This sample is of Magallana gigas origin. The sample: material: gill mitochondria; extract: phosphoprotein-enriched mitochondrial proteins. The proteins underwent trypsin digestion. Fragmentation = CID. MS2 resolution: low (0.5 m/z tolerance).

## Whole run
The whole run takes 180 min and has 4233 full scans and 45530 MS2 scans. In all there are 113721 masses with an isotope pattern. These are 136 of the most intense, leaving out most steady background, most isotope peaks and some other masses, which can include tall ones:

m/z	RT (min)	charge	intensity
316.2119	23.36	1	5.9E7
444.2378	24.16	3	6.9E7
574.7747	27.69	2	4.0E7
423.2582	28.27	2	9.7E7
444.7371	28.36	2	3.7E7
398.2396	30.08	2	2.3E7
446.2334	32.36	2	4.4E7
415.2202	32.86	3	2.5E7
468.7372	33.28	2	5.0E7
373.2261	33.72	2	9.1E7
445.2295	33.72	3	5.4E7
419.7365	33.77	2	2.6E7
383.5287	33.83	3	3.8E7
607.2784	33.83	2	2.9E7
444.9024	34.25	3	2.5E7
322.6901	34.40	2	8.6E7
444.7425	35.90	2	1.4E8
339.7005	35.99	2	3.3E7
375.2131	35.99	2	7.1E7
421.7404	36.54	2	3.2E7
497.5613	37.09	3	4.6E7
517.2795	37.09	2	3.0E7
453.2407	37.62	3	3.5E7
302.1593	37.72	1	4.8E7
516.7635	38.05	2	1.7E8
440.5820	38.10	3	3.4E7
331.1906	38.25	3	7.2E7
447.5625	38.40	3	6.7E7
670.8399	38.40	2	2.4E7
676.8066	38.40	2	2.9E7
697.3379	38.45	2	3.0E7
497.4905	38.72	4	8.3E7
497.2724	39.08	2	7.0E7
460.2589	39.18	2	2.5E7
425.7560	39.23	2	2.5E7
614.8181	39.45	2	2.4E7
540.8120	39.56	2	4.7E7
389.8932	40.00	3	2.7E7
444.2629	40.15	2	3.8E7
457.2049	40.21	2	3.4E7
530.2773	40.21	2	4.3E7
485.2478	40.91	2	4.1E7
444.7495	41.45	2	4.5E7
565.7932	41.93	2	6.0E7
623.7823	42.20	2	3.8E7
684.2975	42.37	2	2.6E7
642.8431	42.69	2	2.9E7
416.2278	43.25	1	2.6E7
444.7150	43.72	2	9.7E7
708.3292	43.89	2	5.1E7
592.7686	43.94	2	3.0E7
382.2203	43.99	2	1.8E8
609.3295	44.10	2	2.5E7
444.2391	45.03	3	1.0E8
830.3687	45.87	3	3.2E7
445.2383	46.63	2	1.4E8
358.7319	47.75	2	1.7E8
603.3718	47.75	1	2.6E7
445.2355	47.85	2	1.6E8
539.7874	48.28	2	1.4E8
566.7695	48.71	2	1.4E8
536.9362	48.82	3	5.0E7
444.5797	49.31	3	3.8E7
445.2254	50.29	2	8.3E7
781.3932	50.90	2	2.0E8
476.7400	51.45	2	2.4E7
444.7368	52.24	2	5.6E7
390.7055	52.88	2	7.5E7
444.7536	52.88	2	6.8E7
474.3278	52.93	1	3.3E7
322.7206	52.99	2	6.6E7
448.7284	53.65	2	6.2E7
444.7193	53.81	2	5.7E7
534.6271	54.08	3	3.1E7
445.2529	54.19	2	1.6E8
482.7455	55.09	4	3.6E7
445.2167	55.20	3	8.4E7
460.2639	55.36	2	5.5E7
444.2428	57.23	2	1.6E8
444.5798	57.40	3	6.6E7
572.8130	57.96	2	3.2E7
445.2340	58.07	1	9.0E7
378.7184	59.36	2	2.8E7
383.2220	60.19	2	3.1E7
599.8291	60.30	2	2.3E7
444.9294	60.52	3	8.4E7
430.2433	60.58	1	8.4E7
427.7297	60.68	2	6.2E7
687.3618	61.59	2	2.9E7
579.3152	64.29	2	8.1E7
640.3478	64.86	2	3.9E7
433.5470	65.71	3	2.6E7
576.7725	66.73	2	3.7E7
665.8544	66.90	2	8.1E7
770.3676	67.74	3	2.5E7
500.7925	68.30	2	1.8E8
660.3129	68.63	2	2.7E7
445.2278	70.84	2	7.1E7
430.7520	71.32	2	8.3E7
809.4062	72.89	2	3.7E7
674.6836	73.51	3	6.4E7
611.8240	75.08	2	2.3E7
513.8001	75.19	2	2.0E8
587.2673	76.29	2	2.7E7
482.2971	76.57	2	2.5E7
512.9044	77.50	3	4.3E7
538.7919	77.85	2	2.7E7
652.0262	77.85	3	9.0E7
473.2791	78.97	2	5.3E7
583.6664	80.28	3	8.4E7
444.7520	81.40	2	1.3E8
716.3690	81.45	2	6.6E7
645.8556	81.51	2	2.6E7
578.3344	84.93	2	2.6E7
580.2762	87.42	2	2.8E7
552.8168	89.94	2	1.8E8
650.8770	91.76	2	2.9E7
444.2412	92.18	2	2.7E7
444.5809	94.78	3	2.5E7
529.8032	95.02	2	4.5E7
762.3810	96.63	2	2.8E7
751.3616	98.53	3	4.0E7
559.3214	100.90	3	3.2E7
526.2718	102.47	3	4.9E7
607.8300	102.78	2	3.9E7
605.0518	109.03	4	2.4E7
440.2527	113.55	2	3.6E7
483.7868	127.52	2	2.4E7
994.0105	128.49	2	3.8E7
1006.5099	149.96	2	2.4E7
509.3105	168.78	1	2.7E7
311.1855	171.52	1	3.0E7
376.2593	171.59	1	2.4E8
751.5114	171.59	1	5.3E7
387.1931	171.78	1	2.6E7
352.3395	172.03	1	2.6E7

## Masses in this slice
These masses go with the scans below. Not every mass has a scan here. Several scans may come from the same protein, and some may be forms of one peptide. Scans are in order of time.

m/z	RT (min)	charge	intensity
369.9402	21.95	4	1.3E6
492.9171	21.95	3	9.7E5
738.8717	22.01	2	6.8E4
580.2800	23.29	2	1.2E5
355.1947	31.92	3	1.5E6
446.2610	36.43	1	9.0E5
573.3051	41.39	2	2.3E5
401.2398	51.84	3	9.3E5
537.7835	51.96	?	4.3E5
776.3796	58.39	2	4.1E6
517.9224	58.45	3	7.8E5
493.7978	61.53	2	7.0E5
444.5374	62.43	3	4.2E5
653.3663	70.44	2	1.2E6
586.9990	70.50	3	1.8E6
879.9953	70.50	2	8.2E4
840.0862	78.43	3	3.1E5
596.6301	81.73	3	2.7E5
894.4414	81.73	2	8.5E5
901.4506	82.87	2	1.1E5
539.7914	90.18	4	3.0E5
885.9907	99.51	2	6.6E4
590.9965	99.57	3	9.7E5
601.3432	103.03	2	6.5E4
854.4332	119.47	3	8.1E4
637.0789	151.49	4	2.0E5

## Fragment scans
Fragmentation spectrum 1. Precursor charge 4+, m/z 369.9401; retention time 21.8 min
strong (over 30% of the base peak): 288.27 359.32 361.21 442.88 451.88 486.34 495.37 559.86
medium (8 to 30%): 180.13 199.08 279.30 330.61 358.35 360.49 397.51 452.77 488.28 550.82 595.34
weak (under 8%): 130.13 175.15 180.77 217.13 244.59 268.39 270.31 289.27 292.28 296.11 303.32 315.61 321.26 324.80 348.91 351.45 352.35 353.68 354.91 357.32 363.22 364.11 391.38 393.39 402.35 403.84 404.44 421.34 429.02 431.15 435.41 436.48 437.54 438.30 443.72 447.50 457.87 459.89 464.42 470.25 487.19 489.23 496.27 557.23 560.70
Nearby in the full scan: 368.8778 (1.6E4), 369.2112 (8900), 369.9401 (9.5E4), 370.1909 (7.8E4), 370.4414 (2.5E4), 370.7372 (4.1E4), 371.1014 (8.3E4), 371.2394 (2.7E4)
Interpreted peaks:
451.88	b8²⁺
559.86	b10²⁺
361.21	y10³⁺
359.32	y3
288.27	y2
486.34	b9-H2O²⁺
495.37	b9²⁺
442.88	b8-H2O²⁺
397.51	b11³⁺
330.61	b9³⁺
550.82	b10-H2O²⁺
199.08	b3²⁺
488.28	y4
180.13	y3²⁺
595.34	b11²⁺
175.15	y1
489.23	y4+i
Sequence: VC[+57.0215]HAHPTVSEALR
Match probability: 99%
Source protein: Dihydrolipoyl dehydrogenase (A0A8W8LVQ0, Magallana gigas)

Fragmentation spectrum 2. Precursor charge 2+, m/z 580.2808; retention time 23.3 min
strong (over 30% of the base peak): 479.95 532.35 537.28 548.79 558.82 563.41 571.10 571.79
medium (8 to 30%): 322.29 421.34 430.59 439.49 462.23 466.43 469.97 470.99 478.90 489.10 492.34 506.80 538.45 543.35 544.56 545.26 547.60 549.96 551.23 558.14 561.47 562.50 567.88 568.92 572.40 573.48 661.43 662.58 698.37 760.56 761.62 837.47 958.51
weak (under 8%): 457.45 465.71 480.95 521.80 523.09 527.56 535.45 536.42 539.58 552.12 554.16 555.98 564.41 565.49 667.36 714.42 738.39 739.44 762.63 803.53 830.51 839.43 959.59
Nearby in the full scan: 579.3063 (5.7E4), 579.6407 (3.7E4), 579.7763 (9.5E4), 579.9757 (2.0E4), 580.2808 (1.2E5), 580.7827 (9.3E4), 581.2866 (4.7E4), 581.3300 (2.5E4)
Interpreted peaks: -
Sequence: not identified

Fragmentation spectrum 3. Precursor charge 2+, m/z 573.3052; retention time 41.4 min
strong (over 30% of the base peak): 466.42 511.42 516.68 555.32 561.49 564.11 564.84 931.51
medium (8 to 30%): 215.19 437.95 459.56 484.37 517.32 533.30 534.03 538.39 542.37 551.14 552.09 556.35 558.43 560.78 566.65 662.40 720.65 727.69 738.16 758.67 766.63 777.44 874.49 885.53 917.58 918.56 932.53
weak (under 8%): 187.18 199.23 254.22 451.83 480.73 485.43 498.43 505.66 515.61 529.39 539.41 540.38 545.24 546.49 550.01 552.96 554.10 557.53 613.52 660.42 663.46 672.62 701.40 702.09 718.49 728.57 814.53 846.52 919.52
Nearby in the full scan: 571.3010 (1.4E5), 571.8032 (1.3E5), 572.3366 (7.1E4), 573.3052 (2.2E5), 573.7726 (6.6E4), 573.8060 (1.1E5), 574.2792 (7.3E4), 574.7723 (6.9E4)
Interpreted peaks:
466.42	y9²⁺
564.11	precursor-H2O²⁺
931.51	y9
516.68	y10²⁺
932.53	y9+i
437.95	y8²⁺
874.49	y8
662.40	y6
533.30	y5
777.44	y7
215.19	b2
484.37	b5
663.46	y6+i
187.18	a2
254.22	b3-H2O
Sequence: ITGPN[+0.9840]EVTVSK
Match probability: 98%
Source protein: Dihydrolipoyl dehydrogenase (A0A8W8LVQ0, Magallana gigas)

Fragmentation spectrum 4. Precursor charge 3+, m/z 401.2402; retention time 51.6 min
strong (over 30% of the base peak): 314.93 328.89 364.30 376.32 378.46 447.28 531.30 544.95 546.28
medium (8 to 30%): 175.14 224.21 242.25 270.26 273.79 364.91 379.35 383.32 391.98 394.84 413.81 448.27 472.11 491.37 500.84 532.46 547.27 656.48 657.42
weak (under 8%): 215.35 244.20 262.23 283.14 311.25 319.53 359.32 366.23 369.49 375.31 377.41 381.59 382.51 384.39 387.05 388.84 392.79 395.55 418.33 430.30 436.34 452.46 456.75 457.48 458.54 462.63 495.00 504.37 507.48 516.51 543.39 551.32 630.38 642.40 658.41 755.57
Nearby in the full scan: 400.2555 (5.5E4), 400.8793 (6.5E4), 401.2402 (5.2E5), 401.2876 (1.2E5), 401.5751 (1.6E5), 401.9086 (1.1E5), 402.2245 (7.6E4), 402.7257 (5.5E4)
Interpreted peaks:
447.28	y4
378.46	b7²⁺
544.95	y10²⁺
546.28	y5
328.89	b6²⁺
376.32	y3
656.48	b6
273.79	y5²⁺
448.27	y4+i
413.81	b8²⁺
175.14	y1
547.27	y5+i
657.42	b6+i
543.39	b5
516.51	y9²⁺
755.57	b7
262.23	y2
377.41	y3+i
452.46	y8²⁺
244.20	y2-H2O
Sequence: IGKFPLVANSR
Match probability: 99%
Source protein: Dihydrolipoyl dehydrogenase (A0A8W8LVQ0, Magallana gigas)

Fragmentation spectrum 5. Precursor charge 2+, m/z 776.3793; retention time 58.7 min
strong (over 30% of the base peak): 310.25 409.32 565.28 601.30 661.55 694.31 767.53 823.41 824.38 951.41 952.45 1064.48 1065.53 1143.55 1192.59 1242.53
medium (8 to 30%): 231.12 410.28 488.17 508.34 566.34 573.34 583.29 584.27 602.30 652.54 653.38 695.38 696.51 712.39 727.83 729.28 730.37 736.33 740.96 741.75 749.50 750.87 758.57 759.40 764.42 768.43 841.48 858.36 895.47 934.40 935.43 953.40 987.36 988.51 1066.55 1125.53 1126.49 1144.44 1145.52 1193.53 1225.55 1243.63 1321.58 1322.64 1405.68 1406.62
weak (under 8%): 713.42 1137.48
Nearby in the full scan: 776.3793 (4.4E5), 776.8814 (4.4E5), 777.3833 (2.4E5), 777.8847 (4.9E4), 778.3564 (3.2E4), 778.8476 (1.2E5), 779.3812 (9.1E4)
Interpreted peaks:
951.41	y8
661.55	y11²⁺
823.41	y7
409.32	y3
1143.55	b10
694.31	y6
952.45	y8+i
601.30	b5
1064.48	y9
767.53	precursor-H2O²⁺
565.28	y5
1065.53	y9+i
1242.53	b11
310.25	y2
824.38	y7+i
1192.59	y10
1144.44	b10+i
729.28	b6
858.36	b7
566.34	y5+i
987.36	b8
1243.63	b11+i
695.38	y6+i
508.34	y4
1405.68	b12
583.29	b5-H2O
488.17	b4
1321.58	y11
410.28	y3+i
1193.53	y10+i
1125.53	b10-H2O
934.40	y8-NH3
988.51	b8+i
602.30	b5+i
1225.55	b11-NH3
231.12	b2
1406.62	b12+i
730.37	b6+i
573.34	a5
Sequence: TEEQLQEEGVVYK
Match probability: 99%
Source protein: Dihydrolipoyl dehydrogenase (A0A8W8LVQ0, Magallana gigas)

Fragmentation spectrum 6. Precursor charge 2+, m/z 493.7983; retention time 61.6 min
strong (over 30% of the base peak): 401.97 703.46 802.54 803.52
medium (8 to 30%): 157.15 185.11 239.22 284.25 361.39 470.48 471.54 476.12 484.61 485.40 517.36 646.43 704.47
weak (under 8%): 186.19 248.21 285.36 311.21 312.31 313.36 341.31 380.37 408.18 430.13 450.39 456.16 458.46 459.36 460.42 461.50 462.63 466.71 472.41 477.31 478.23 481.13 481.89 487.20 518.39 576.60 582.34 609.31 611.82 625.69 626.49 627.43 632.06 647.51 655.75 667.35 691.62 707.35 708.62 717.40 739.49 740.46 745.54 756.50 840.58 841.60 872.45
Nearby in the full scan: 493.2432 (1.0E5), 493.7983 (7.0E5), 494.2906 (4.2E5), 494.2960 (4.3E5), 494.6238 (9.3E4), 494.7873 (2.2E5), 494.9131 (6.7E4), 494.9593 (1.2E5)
Interpreted peaks:
802.54	y8
703.46	y7
401.97	y8²⁺
803.52	y8+i
185.11	b2
484.61	precursor-H2O²⁺
704.47	y7+i
517.36	y5
284.25	b3
157.15	a2
646.43	y6
470.48	b5
361.39	y3
739.49	b8
626.49	b7
248.21	y2
341.31	b4
840.58	b9
518.39	y5+i
647.51	y6+i
740.46	b8+i
627.43	b7+i
Sequence: ALVGEGVLTK
Match probability: 99%
Source protein: Pleckstrin-like protein domain-containing family F member 2 (CGI_10007103, K1P8I1, Magallana gigas)

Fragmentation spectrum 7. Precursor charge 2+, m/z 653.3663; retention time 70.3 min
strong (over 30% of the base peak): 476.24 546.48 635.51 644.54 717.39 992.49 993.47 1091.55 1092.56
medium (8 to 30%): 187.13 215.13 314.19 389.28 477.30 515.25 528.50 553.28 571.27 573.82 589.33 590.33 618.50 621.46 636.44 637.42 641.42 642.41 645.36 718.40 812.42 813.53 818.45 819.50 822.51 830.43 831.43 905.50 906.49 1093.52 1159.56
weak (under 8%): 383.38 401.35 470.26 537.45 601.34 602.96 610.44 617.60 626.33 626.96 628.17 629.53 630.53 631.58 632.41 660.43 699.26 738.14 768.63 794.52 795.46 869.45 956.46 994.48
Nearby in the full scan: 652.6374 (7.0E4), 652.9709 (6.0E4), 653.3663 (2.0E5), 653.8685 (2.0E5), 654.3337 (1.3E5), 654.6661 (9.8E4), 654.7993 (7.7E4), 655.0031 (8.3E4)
Interpreted peaks:
1091.55	y11
992.49	y10
1092.56	y11+i
644.54	precursor-H2O²⁺
546.48	y11²⁺
476.24	y4
717.39	y7
993.47	y10+i
818.45	y8
589.33	y5 or b6
718.40	y7+i
215.13	b2
905.50	y9
314.19	b3
812.42	b9-H2O
830.43	b9
571.27	b6-H2O
642.41	y6-H2O
906.49	y9+i
819.50	y8+i
187.13	a2
813.53	b9-H2O+i
831.43	b9+i
1159.56	b12
477.30	y4+i
389.28	y3
628.17	b7-H2O
401.35	b4
602.96	y12²⁺
470.26	b5-H2O
660.43	y6
Sequence: TIVSSTGALSLEK
Match probability: 99%
Source protein: Dihydrolipoyl dehydrogenase (A0A8W8LVQ0, Magallana gigas)

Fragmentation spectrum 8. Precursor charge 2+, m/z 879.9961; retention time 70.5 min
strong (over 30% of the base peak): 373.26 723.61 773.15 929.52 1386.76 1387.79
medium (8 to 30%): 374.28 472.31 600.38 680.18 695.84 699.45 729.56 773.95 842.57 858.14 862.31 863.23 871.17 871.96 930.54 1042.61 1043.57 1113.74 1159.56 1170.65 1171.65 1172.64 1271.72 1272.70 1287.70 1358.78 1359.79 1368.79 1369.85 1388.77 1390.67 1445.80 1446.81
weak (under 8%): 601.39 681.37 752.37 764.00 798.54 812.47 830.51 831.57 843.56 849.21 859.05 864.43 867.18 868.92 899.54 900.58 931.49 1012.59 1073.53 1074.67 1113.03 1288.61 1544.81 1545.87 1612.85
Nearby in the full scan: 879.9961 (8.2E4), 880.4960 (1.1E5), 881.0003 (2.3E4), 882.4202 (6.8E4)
Compared with scan 7, this peptide measures about 453.26 Da heavier. Recurring here: scan 7's b9 and b12. Shifted by that mass: scan 7's y3 to 842.57 (y7 here), y4 to 929.52 (y8 here), y6 to 1113.74 (y10 here), y7 to 1170.65 (y11 here), y8 to 1271.72 (y12 here).
Interpreted peaks:
1386.76	b14
773.15	y15²⁺
1387.79	b14+i
373.26	y3
723.61	y14²⁺
929.52	y8
1170.65	y11
871.17	precursor-H2O²⁺
1042.61	y9
472.31	y4
930.54	y8+i
1171.65	y11+i
600.38	y5
1445.80	y14
1271.72	y12
680.18	y13²⁺
1043.57	y9+i
1368.79	b14-H2O
1369.85	b14-H2O+i
842.57	y7
699.45	b8-H2O
1446.81	y14+i
1272.70	y12+i
1358.78	y13
1113.74	y10
374.28	y3+i
1159.56	b12
1287.70	b13
729.56	y6
830.51	b9
812.47	b9-H2O
601.39	y5+i
899.54	b10-H2O
1288.61	b13+i
1544.81	y15
831.57	b9+i
764.00	y15-H2O²⁺
1612.85	b16
1012.59	b11-H2O
Sequence: TIVSSTGALSLEKVPEK
Match probability: 99%
Source protein: Dihydrolipoyl dehydrogenase (A0A8W8LVQ0, Magallana gigas)

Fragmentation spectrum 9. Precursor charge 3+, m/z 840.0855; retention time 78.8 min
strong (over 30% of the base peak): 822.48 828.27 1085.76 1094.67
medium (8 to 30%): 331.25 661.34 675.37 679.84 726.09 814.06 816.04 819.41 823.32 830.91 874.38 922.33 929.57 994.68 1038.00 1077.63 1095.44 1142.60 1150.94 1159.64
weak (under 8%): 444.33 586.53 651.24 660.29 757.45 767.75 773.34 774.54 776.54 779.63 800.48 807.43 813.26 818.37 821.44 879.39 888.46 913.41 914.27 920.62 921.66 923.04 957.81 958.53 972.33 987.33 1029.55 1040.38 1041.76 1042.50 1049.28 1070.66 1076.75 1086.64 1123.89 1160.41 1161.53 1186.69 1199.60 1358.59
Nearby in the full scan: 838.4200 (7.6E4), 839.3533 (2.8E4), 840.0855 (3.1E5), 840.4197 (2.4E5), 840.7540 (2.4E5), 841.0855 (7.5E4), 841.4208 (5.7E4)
Interpreted peaks:
1094.67	b20²⁺
1085.76	b20-H2O²⁺
822.48	b15²⁺
331.25	y3
661.34	y6
929.57	b17²⁺
1038.00	b19²⁺
1142.60	b10
1159.64	y21²⁺
679.84	b13²⁺ or y13-H2O²⁺
814.06	b15-H2O²⁺
874.38	y8
444.33	y4
1029.55	b9
1186.69	b22²⁺
660.29	y12²⁺
1199.60	b11
Sequence: TVC[+57.0215]VEKNPTLGGTC[+71.0371]LNVGC[+57.0215]IPSK
Match probability: 90%
Source protein: Dihydrolipoyl dehydrogenase (A0A8W8LVQ0, Magallana gigas)

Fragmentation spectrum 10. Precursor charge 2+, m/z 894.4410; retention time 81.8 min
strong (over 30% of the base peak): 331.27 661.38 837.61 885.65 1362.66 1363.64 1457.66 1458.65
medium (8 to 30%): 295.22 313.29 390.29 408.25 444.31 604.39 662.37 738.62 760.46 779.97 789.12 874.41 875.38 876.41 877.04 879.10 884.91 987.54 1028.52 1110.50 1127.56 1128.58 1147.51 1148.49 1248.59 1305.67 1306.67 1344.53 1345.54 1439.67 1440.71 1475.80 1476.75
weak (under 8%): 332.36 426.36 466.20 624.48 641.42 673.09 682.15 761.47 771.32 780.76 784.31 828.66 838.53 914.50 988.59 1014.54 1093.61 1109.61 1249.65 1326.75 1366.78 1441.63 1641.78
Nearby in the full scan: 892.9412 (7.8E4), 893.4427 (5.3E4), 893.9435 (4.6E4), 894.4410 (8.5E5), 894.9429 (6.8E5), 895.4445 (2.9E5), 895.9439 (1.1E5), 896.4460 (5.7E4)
Compared with scan 9, the neutral mass is about 730.37 Da lighter. Recurring here: scan 9's y3, y4, y6 and y8.
Interpreted peaks:
1362.66	y13
1363.64	y13+i
1457.66	b14
661.38	y6
331.27	y3
837.61	y16²⁺
885.65	precursor-H2O²⁺
1458.65	b14+i
874.41	y8
1305.67	y12
1147.51	y10
1439.67	b14-H2O
779.97	y15-H2O²⁺
789.12	y15²⁺
1127.56	b11
760.46	y7
738.62	y14²⁺
1344.53	b13
1476.75	y14+i
1110.50	b11-NH3
1475.80	y14
662.37	y6+i
1148.49	y10+i
444.31	y4
1248.59	y11
1306.67	y12+i
295.22	b3-H2O
987.54	y9
1128.58	b11+i
1345.54	b13+i
604.39	y5
875.38	y8+i
1028.52	b10
313.29	b3 or y3-H2O
408.25	b4-H2O
1109.61	b11-H2O
761.47	y7+i
466.20	b5-NH3
828.66	y16-H2O²⁺
914.50	b9
1249.65	y11+i
988.59	y9+i
641.42	b7
1326.75	b13-H2O
1641.78	b16
784.31	b8-NH3
Sequence: NPTLGGTC[+57.0215]LNVGC[+57.0215]IPSK
Match probability: 99%
Source protein: Dihydrolipoyl dehydrogenase (A0A8W8LVQ0, Magallana gigas)

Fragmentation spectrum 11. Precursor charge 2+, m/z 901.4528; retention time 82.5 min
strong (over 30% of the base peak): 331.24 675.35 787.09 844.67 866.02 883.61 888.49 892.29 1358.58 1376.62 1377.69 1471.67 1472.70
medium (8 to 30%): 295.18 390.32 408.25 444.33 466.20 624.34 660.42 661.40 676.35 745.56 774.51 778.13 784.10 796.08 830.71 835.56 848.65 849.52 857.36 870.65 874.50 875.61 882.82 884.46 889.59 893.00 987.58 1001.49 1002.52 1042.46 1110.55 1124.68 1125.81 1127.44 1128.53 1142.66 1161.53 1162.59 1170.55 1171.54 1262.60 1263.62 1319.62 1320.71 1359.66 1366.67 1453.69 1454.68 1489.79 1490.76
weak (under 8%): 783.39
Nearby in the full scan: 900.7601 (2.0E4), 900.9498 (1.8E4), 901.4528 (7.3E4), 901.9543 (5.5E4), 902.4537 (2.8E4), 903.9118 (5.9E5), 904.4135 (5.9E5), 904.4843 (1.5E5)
Against scan 10, this peptide measures about 14.02 Da heavier. The peaks in common include that scan's b11, y3 and y4. Moved by the same mass: that scan's b13 to 1358.58, b14 to 1471.67, y6 to 675.35, y7 to 774.51, y8 to 888.49.
Interpreted peaks:
1376.62	y13
1471.67	b14
844.67	y16²⁺
331.24	y3
1472.70	b14+i
1377.69	y13+i
675.35	y6
892.29	precursor-H2O²⁺
888.49	y8
1358.58	b13
1127.44	b11
1319.62	y12
1161.53	y10
796.08	y15²⁺
1453.69	b14-H2O
745.56	y14²⁺
660.42	y12²⁺
1489.79	y14
408.25	b4-H2O
889.59	y8+i
1490.76	y14+i
774.51	y7
1320.71	y12+i
1262.60	y11
1001.49	y9
444.33	y4
295.18	b3-H2O
1162.59	y10+i
1110.55	b11-NH3
1128.53	b11+i
1002.52	y9+i
676.35	y6+i
624.34	b7-NH3
466.20	b5-NH3
1263.62	y11+i
783.39	b8-H2O
Sequence: NPTLGGTC[+57.0215]LNVGC[+71.0371]IPSK
Match probability: 75%
Source protein: Dihydrolipoyl dehydrogenase (A0A8W8LVQ0, Magallana gigas), if the peptide is right

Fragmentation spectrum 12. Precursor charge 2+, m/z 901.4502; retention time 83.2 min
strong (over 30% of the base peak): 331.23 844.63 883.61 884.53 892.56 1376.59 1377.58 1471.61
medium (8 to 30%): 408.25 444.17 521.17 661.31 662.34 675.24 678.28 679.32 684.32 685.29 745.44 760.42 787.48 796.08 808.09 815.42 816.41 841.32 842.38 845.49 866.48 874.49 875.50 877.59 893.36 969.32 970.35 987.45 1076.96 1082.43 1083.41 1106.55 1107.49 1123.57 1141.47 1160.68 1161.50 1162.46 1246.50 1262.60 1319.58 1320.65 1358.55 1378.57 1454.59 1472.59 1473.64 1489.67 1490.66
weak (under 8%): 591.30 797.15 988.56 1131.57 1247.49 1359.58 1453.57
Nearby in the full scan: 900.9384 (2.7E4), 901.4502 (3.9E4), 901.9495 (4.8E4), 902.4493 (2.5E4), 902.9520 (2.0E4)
Compared with scan 10, this peptide measures about 14.02 Da heavier. Recurring here: that scan's y3, y4, y6, y7, y8 and y9. Shifted by that mass: that scan's b11 to 1141.47, b13 to 1358.55, b14 to 1471.61, y10 to 1161.50, y11 to 1262.60.
Interpreted peaks:
892.56	precursor-H2O²⁺
1376.59	y13
1377.58	y13+i
844.63	y16²⁺
1471.61	b14
331.23	y3
1472.59	b14+i
661.31	y6
874.49	y8
1161.50	y10
796.08	y15²⁺
1141.47	b11
1454.59	b14-NH3
444.17	y4
1319.58	y12
1162.46	y10+i
1358.55	b13
1320.65	y12+i
987.45	y9
760.42	y7
662.34	y6+i
408.25	b4-H2O
1489.67	y14
815.42	b8
745.44	y14²⁺
1262.60	y11
1123.57	b11-H2O
1453.57	b14-H2O
988.56	y9+i
Sequence: NPTLGGTC[+71.0371]LNVGC[+57.0215]IPSK
Match probability: 90%
Source protein: Dihydrolipoyl dehydrogenase (A0A8W8LVQ0, Magallana gigas)

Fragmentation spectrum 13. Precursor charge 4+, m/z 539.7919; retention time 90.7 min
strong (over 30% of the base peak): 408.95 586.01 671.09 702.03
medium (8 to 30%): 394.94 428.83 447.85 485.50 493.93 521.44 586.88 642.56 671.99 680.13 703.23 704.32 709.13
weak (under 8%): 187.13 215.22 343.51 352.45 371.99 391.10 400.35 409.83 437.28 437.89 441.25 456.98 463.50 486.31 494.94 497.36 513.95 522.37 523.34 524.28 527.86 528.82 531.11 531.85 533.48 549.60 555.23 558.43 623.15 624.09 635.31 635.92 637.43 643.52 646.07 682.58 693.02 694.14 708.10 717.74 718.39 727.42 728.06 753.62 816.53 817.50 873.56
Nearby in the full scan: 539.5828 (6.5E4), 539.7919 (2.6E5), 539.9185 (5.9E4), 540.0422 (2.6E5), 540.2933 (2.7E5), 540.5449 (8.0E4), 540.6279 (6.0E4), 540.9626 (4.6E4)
Interpreted peaks:
671.09	y12²⁺
586.01	y10²⁺
408.95	b7²⁺
493.93	b9²⁺
642.56	y11²⁺
485.50	y13³⁺ or b9-NH3²⁺
447.85	y12³⁺
521.44	y9²⁺
428.83	y11³⁺
816.53	b7
727.42	y13²⁺
873.56	b8
817.50	b7+i
Sequence: RPFTSNIGLEELGIPKDNR
Match probability: 99%
Source protein: Dihydrolipoyl dehydrogenase (A0A8W8LVQ0, Magallana gigas)

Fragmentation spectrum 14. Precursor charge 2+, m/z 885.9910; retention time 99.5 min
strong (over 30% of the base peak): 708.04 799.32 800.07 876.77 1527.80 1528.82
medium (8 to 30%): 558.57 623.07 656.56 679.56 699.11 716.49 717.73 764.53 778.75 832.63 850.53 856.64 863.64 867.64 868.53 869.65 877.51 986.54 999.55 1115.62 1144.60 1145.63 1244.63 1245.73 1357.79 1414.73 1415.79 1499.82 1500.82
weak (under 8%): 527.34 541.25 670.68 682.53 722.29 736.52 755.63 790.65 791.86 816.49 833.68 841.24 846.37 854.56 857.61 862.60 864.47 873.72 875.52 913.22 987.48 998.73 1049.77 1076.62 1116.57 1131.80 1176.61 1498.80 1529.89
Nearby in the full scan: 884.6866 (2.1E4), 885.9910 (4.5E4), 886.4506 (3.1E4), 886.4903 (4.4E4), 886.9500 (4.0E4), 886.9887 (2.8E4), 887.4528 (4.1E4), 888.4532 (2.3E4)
Interpreted peaks:
1527.80	b14
1528.82	b14+i
799.32	b7-NH3
708.04	b13²⁺
876.77	precursor-H2O²⁺
1414.73	b13
1244.63	b11
986.54	b9
656.56	y6
1415.79	b13+i
679.56	b12²⁺
764.53	b14²⁺
1499.82	y14-H2O or a14
1245.73	b11+i
1357.79	b12
1115.62	b10
527.34	y5
816.49	b7
987.48	b9+i
Sequence: RPFTSNIGLEELGIPK
Match probability: 99%
Source protein: Dihydrolipoyl dehydrogenase (A0A8W8LVQ0, Magallana gigas)

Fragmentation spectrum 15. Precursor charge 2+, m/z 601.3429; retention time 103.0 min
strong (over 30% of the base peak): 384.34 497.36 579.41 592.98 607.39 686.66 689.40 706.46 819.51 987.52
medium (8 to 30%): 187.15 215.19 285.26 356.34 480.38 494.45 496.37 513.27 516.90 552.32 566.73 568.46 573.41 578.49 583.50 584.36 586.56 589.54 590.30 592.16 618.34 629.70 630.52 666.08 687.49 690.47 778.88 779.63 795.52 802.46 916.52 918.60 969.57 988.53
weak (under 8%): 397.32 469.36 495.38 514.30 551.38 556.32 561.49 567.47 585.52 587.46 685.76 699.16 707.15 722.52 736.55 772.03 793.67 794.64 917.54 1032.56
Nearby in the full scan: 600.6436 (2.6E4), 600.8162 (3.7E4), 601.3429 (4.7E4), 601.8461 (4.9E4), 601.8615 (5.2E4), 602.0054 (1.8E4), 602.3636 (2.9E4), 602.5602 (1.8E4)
Interpreted peaks:
689.40	y7
987.52	y10
513.27	b5
988.53	y10+i
690.47	y7+i
916.52	y9
496.37	b5-NH3
618.34	y6
802.46	y8
969.57	y10-H2O
494.45	y10²⁺
215.19	b2
187.15	a2
917.54	y9+i
556.32	a6
514.30	b5+i
567.47	b6-NH3
Sequence: TLANIADVLGSK
Match probability: 99%
Source protein: L-fucose kinase (CGI_10004197, K1PBU0, Magallana gigas)

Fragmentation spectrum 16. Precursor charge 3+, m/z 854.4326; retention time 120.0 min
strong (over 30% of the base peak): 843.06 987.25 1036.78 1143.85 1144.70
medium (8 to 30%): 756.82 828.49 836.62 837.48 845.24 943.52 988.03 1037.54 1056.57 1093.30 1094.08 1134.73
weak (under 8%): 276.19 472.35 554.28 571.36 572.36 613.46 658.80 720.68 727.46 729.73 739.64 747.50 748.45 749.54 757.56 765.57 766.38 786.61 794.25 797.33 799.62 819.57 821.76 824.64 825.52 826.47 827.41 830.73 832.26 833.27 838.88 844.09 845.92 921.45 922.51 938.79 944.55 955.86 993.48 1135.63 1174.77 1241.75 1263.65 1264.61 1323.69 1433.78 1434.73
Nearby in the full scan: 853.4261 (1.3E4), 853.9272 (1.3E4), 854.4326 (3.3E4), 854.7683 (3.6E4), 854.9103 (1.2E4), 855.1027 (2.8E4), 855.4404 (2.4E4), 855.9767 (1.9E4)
Interpreted peaks:
1143.85	y21²⁺
987.25	y18²⁺
1036.78	y19²⁺
1093.30	y20²⁺
1134.73	y21-H2O²⁺
845.24	y15²⁺
836.62	y15-H2O²⁺
756.82	y21-H2O³⁺
571.36	b5-H2O
276.19	b2
472.35	b4-H2O
993.48	y9-NH3
Sequence: FQTIVPSVYAIGDC[+57.0215]IQGPM[+15.9949]LAHK
Match probability: 90%
Source protein: Dihydrolipoyl dehydrogenase (A0A8W8LVQ0, Magallana gigas)

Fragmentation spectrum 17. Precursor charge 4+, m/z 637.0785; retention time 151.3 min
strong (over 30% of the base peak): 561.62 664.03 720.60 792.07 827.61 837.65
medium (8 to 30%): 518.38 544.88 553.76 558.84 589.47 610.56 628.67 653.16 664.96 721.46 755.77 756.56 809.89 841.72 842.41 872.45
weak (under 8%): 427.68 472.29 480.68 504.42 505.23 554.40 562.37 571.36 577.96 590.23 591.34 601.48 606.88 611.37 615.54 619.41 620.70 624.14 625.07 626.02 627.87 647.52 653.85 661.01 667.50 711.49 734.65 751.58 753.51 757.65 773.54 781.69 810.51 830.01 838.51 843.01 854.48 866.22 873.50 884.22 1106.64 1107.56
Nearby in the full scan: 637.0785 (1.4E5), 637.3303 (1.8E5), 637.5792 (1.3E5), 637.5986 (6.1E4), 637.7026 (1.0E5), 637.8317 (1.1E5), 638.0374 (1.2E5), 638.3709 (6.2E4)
Interpreted peaks:
664.03	y12²⁺
720.60	y13²⁺
837.65	y15²⁺
558.84	y15³⁺
755.77	y14²⁺
610.56	b11²⁺
553.76	b10²⁺
872.45	b8
518.38	b9²⁺
589.47	b5
653.16	y18³⁺
1106.64	b10
873.50	b8+i
753.51	y7
1107.56	b10+i
571.36	b5-H2O
773.54	b7
854.48	b8-H2O
472.29	b4-H2O
Sequence: FQTIVPSVYAIGDC[+57.0215]IQGPMLAHK
Match probability: 90%
Source protein: Dihydrolipoyl dehydrogenase (A0A8W8LVQ0, Magallana gigas)

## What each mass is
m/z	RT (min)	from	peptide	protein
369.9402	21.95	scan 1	VC[+57.0215]HAHPTVSEALR	Dihydrolipoyl dehydrogenase (A0A8W8LVQ0)
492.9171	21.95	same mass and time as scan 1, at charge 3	VC[+57.0215]HAHPTVSEALR	Dihydrolipoyl dehydrogenase (A0A8W8LVQ0)
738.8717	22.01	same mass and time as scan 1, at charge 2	VC[+57.0215]HAHPTVSEALR	Dihydrolipoyl dehydrogenase (A0A8W8LVQ0)
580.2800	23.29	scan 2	not assigned	-
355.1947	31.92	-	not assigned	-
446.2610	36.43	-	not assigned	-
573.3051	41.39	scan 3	ITGPN[+0.9840]EVTVSK	Dihydrolipoyl dehydrogenase (A0A8W8LVQ0)
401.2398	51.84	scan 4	IGKFPLVANSR	Dihydrolipoyl dehydrogenase (A0A8W8LVQ0)
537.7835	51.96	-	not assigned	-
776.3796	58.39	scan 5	TEEQLQEEGVVYK	Dihydrolipoyl dehydrogenase (A0A8W8LVQ0)
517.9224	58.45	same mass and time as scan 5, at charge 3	TEEQLQEEGVVYK	Dihydrolipoyl dehydrogenase (A0A8W8LVQ0)
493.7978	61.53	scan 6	ALVGEGVLTK	Pleckstrin-like protein domain-containing family F member 2 (K1P8I1)
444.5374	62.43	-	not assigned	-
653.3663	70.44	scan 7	TIVSSTGALSLEK	Dihydrolipoyl dehydrogenase (A0A8W8LVQ0)
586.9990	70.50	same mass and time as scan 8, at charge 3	TIVSSTGALSLEKVPEK	Dihydrolipoyl dehydrogenase (A0A8W8LVQ0)
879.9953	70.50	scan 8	TIVSSTGALSLEKVPEK	Dihydrolipoyl dehydrogenase (A0A8W8LVQ0)
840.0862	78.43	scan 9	TVC[+57.0215]VEKNPTLGGTC[+71.0371]LNVGC[+57.0215]IPSK	Dihydrolipoyl dehydrogenase (A0A8W8LVQ0)
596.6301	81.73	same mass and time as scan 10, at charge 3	NPTLGGTC[+57.0215]LNVGC[+57.0215]IPSK	Dihydrolipoyl dehydrogenase (A0A8W8LVQ0)
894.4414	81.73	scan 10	NPTLGGTC[+57.0215]LNVGC[+57.0215]IPSK	Dihydrolipoyl dehydrogenase (A0A8W8LVQ0)
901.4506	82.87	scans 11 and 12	NPTLGGTC[+71.0371]LNVGC[+57.0215]IPSK	Dihydrolipoyl dehydrogenase (A0A8W8LVQ0)
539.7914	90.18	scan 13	RPFTSNIGLEELGIPKDNR	Dihydrolipoyl dehydrogenase (A0A8W8LVQ0)
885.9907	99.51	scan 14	RPFTSNIGLEELGIPK	Dihydrolipoyl dehydrogenase (A0A8W8LVQ0)
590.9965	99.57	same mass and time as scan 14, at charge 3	RPFTSNIGLEELGIPK	Dihydrolipoyl dehydrogenase (A0A8W8LVQ0)
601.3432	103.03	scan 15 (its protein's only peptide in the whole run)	TLANIADVLGSK	L-fucose kinase (K1PBU0) (rests on one peptide)
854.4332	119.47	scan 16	FQTIVPSVYAIGDC[+57.0215]IQGPM[+15.9949]LAHK	Dihydrolipoyl dehydrogenase (A0A8W8LVQ0)
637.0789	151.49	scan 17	FQTIVPSVYAIGDC[+57.0215]IQGPMLAHK	Dihydrolipoyl dehydrogenase (A0A8W8LVQ0)

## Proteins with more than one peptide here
- Scans 1, 3, 4, 5, 7, 8, 9, 10, 12, 13, 14, 16 and 17: 11 peptides of Dihydrolipoyl dehydrogenase (A0A8W8LVQ0, Magallana gigas). These scans cover residues 59-81, 148-158, 191-207, 307-325, 334-356, 396-419 and 474-486 of its 500 residues. Scan 11 may belong here too.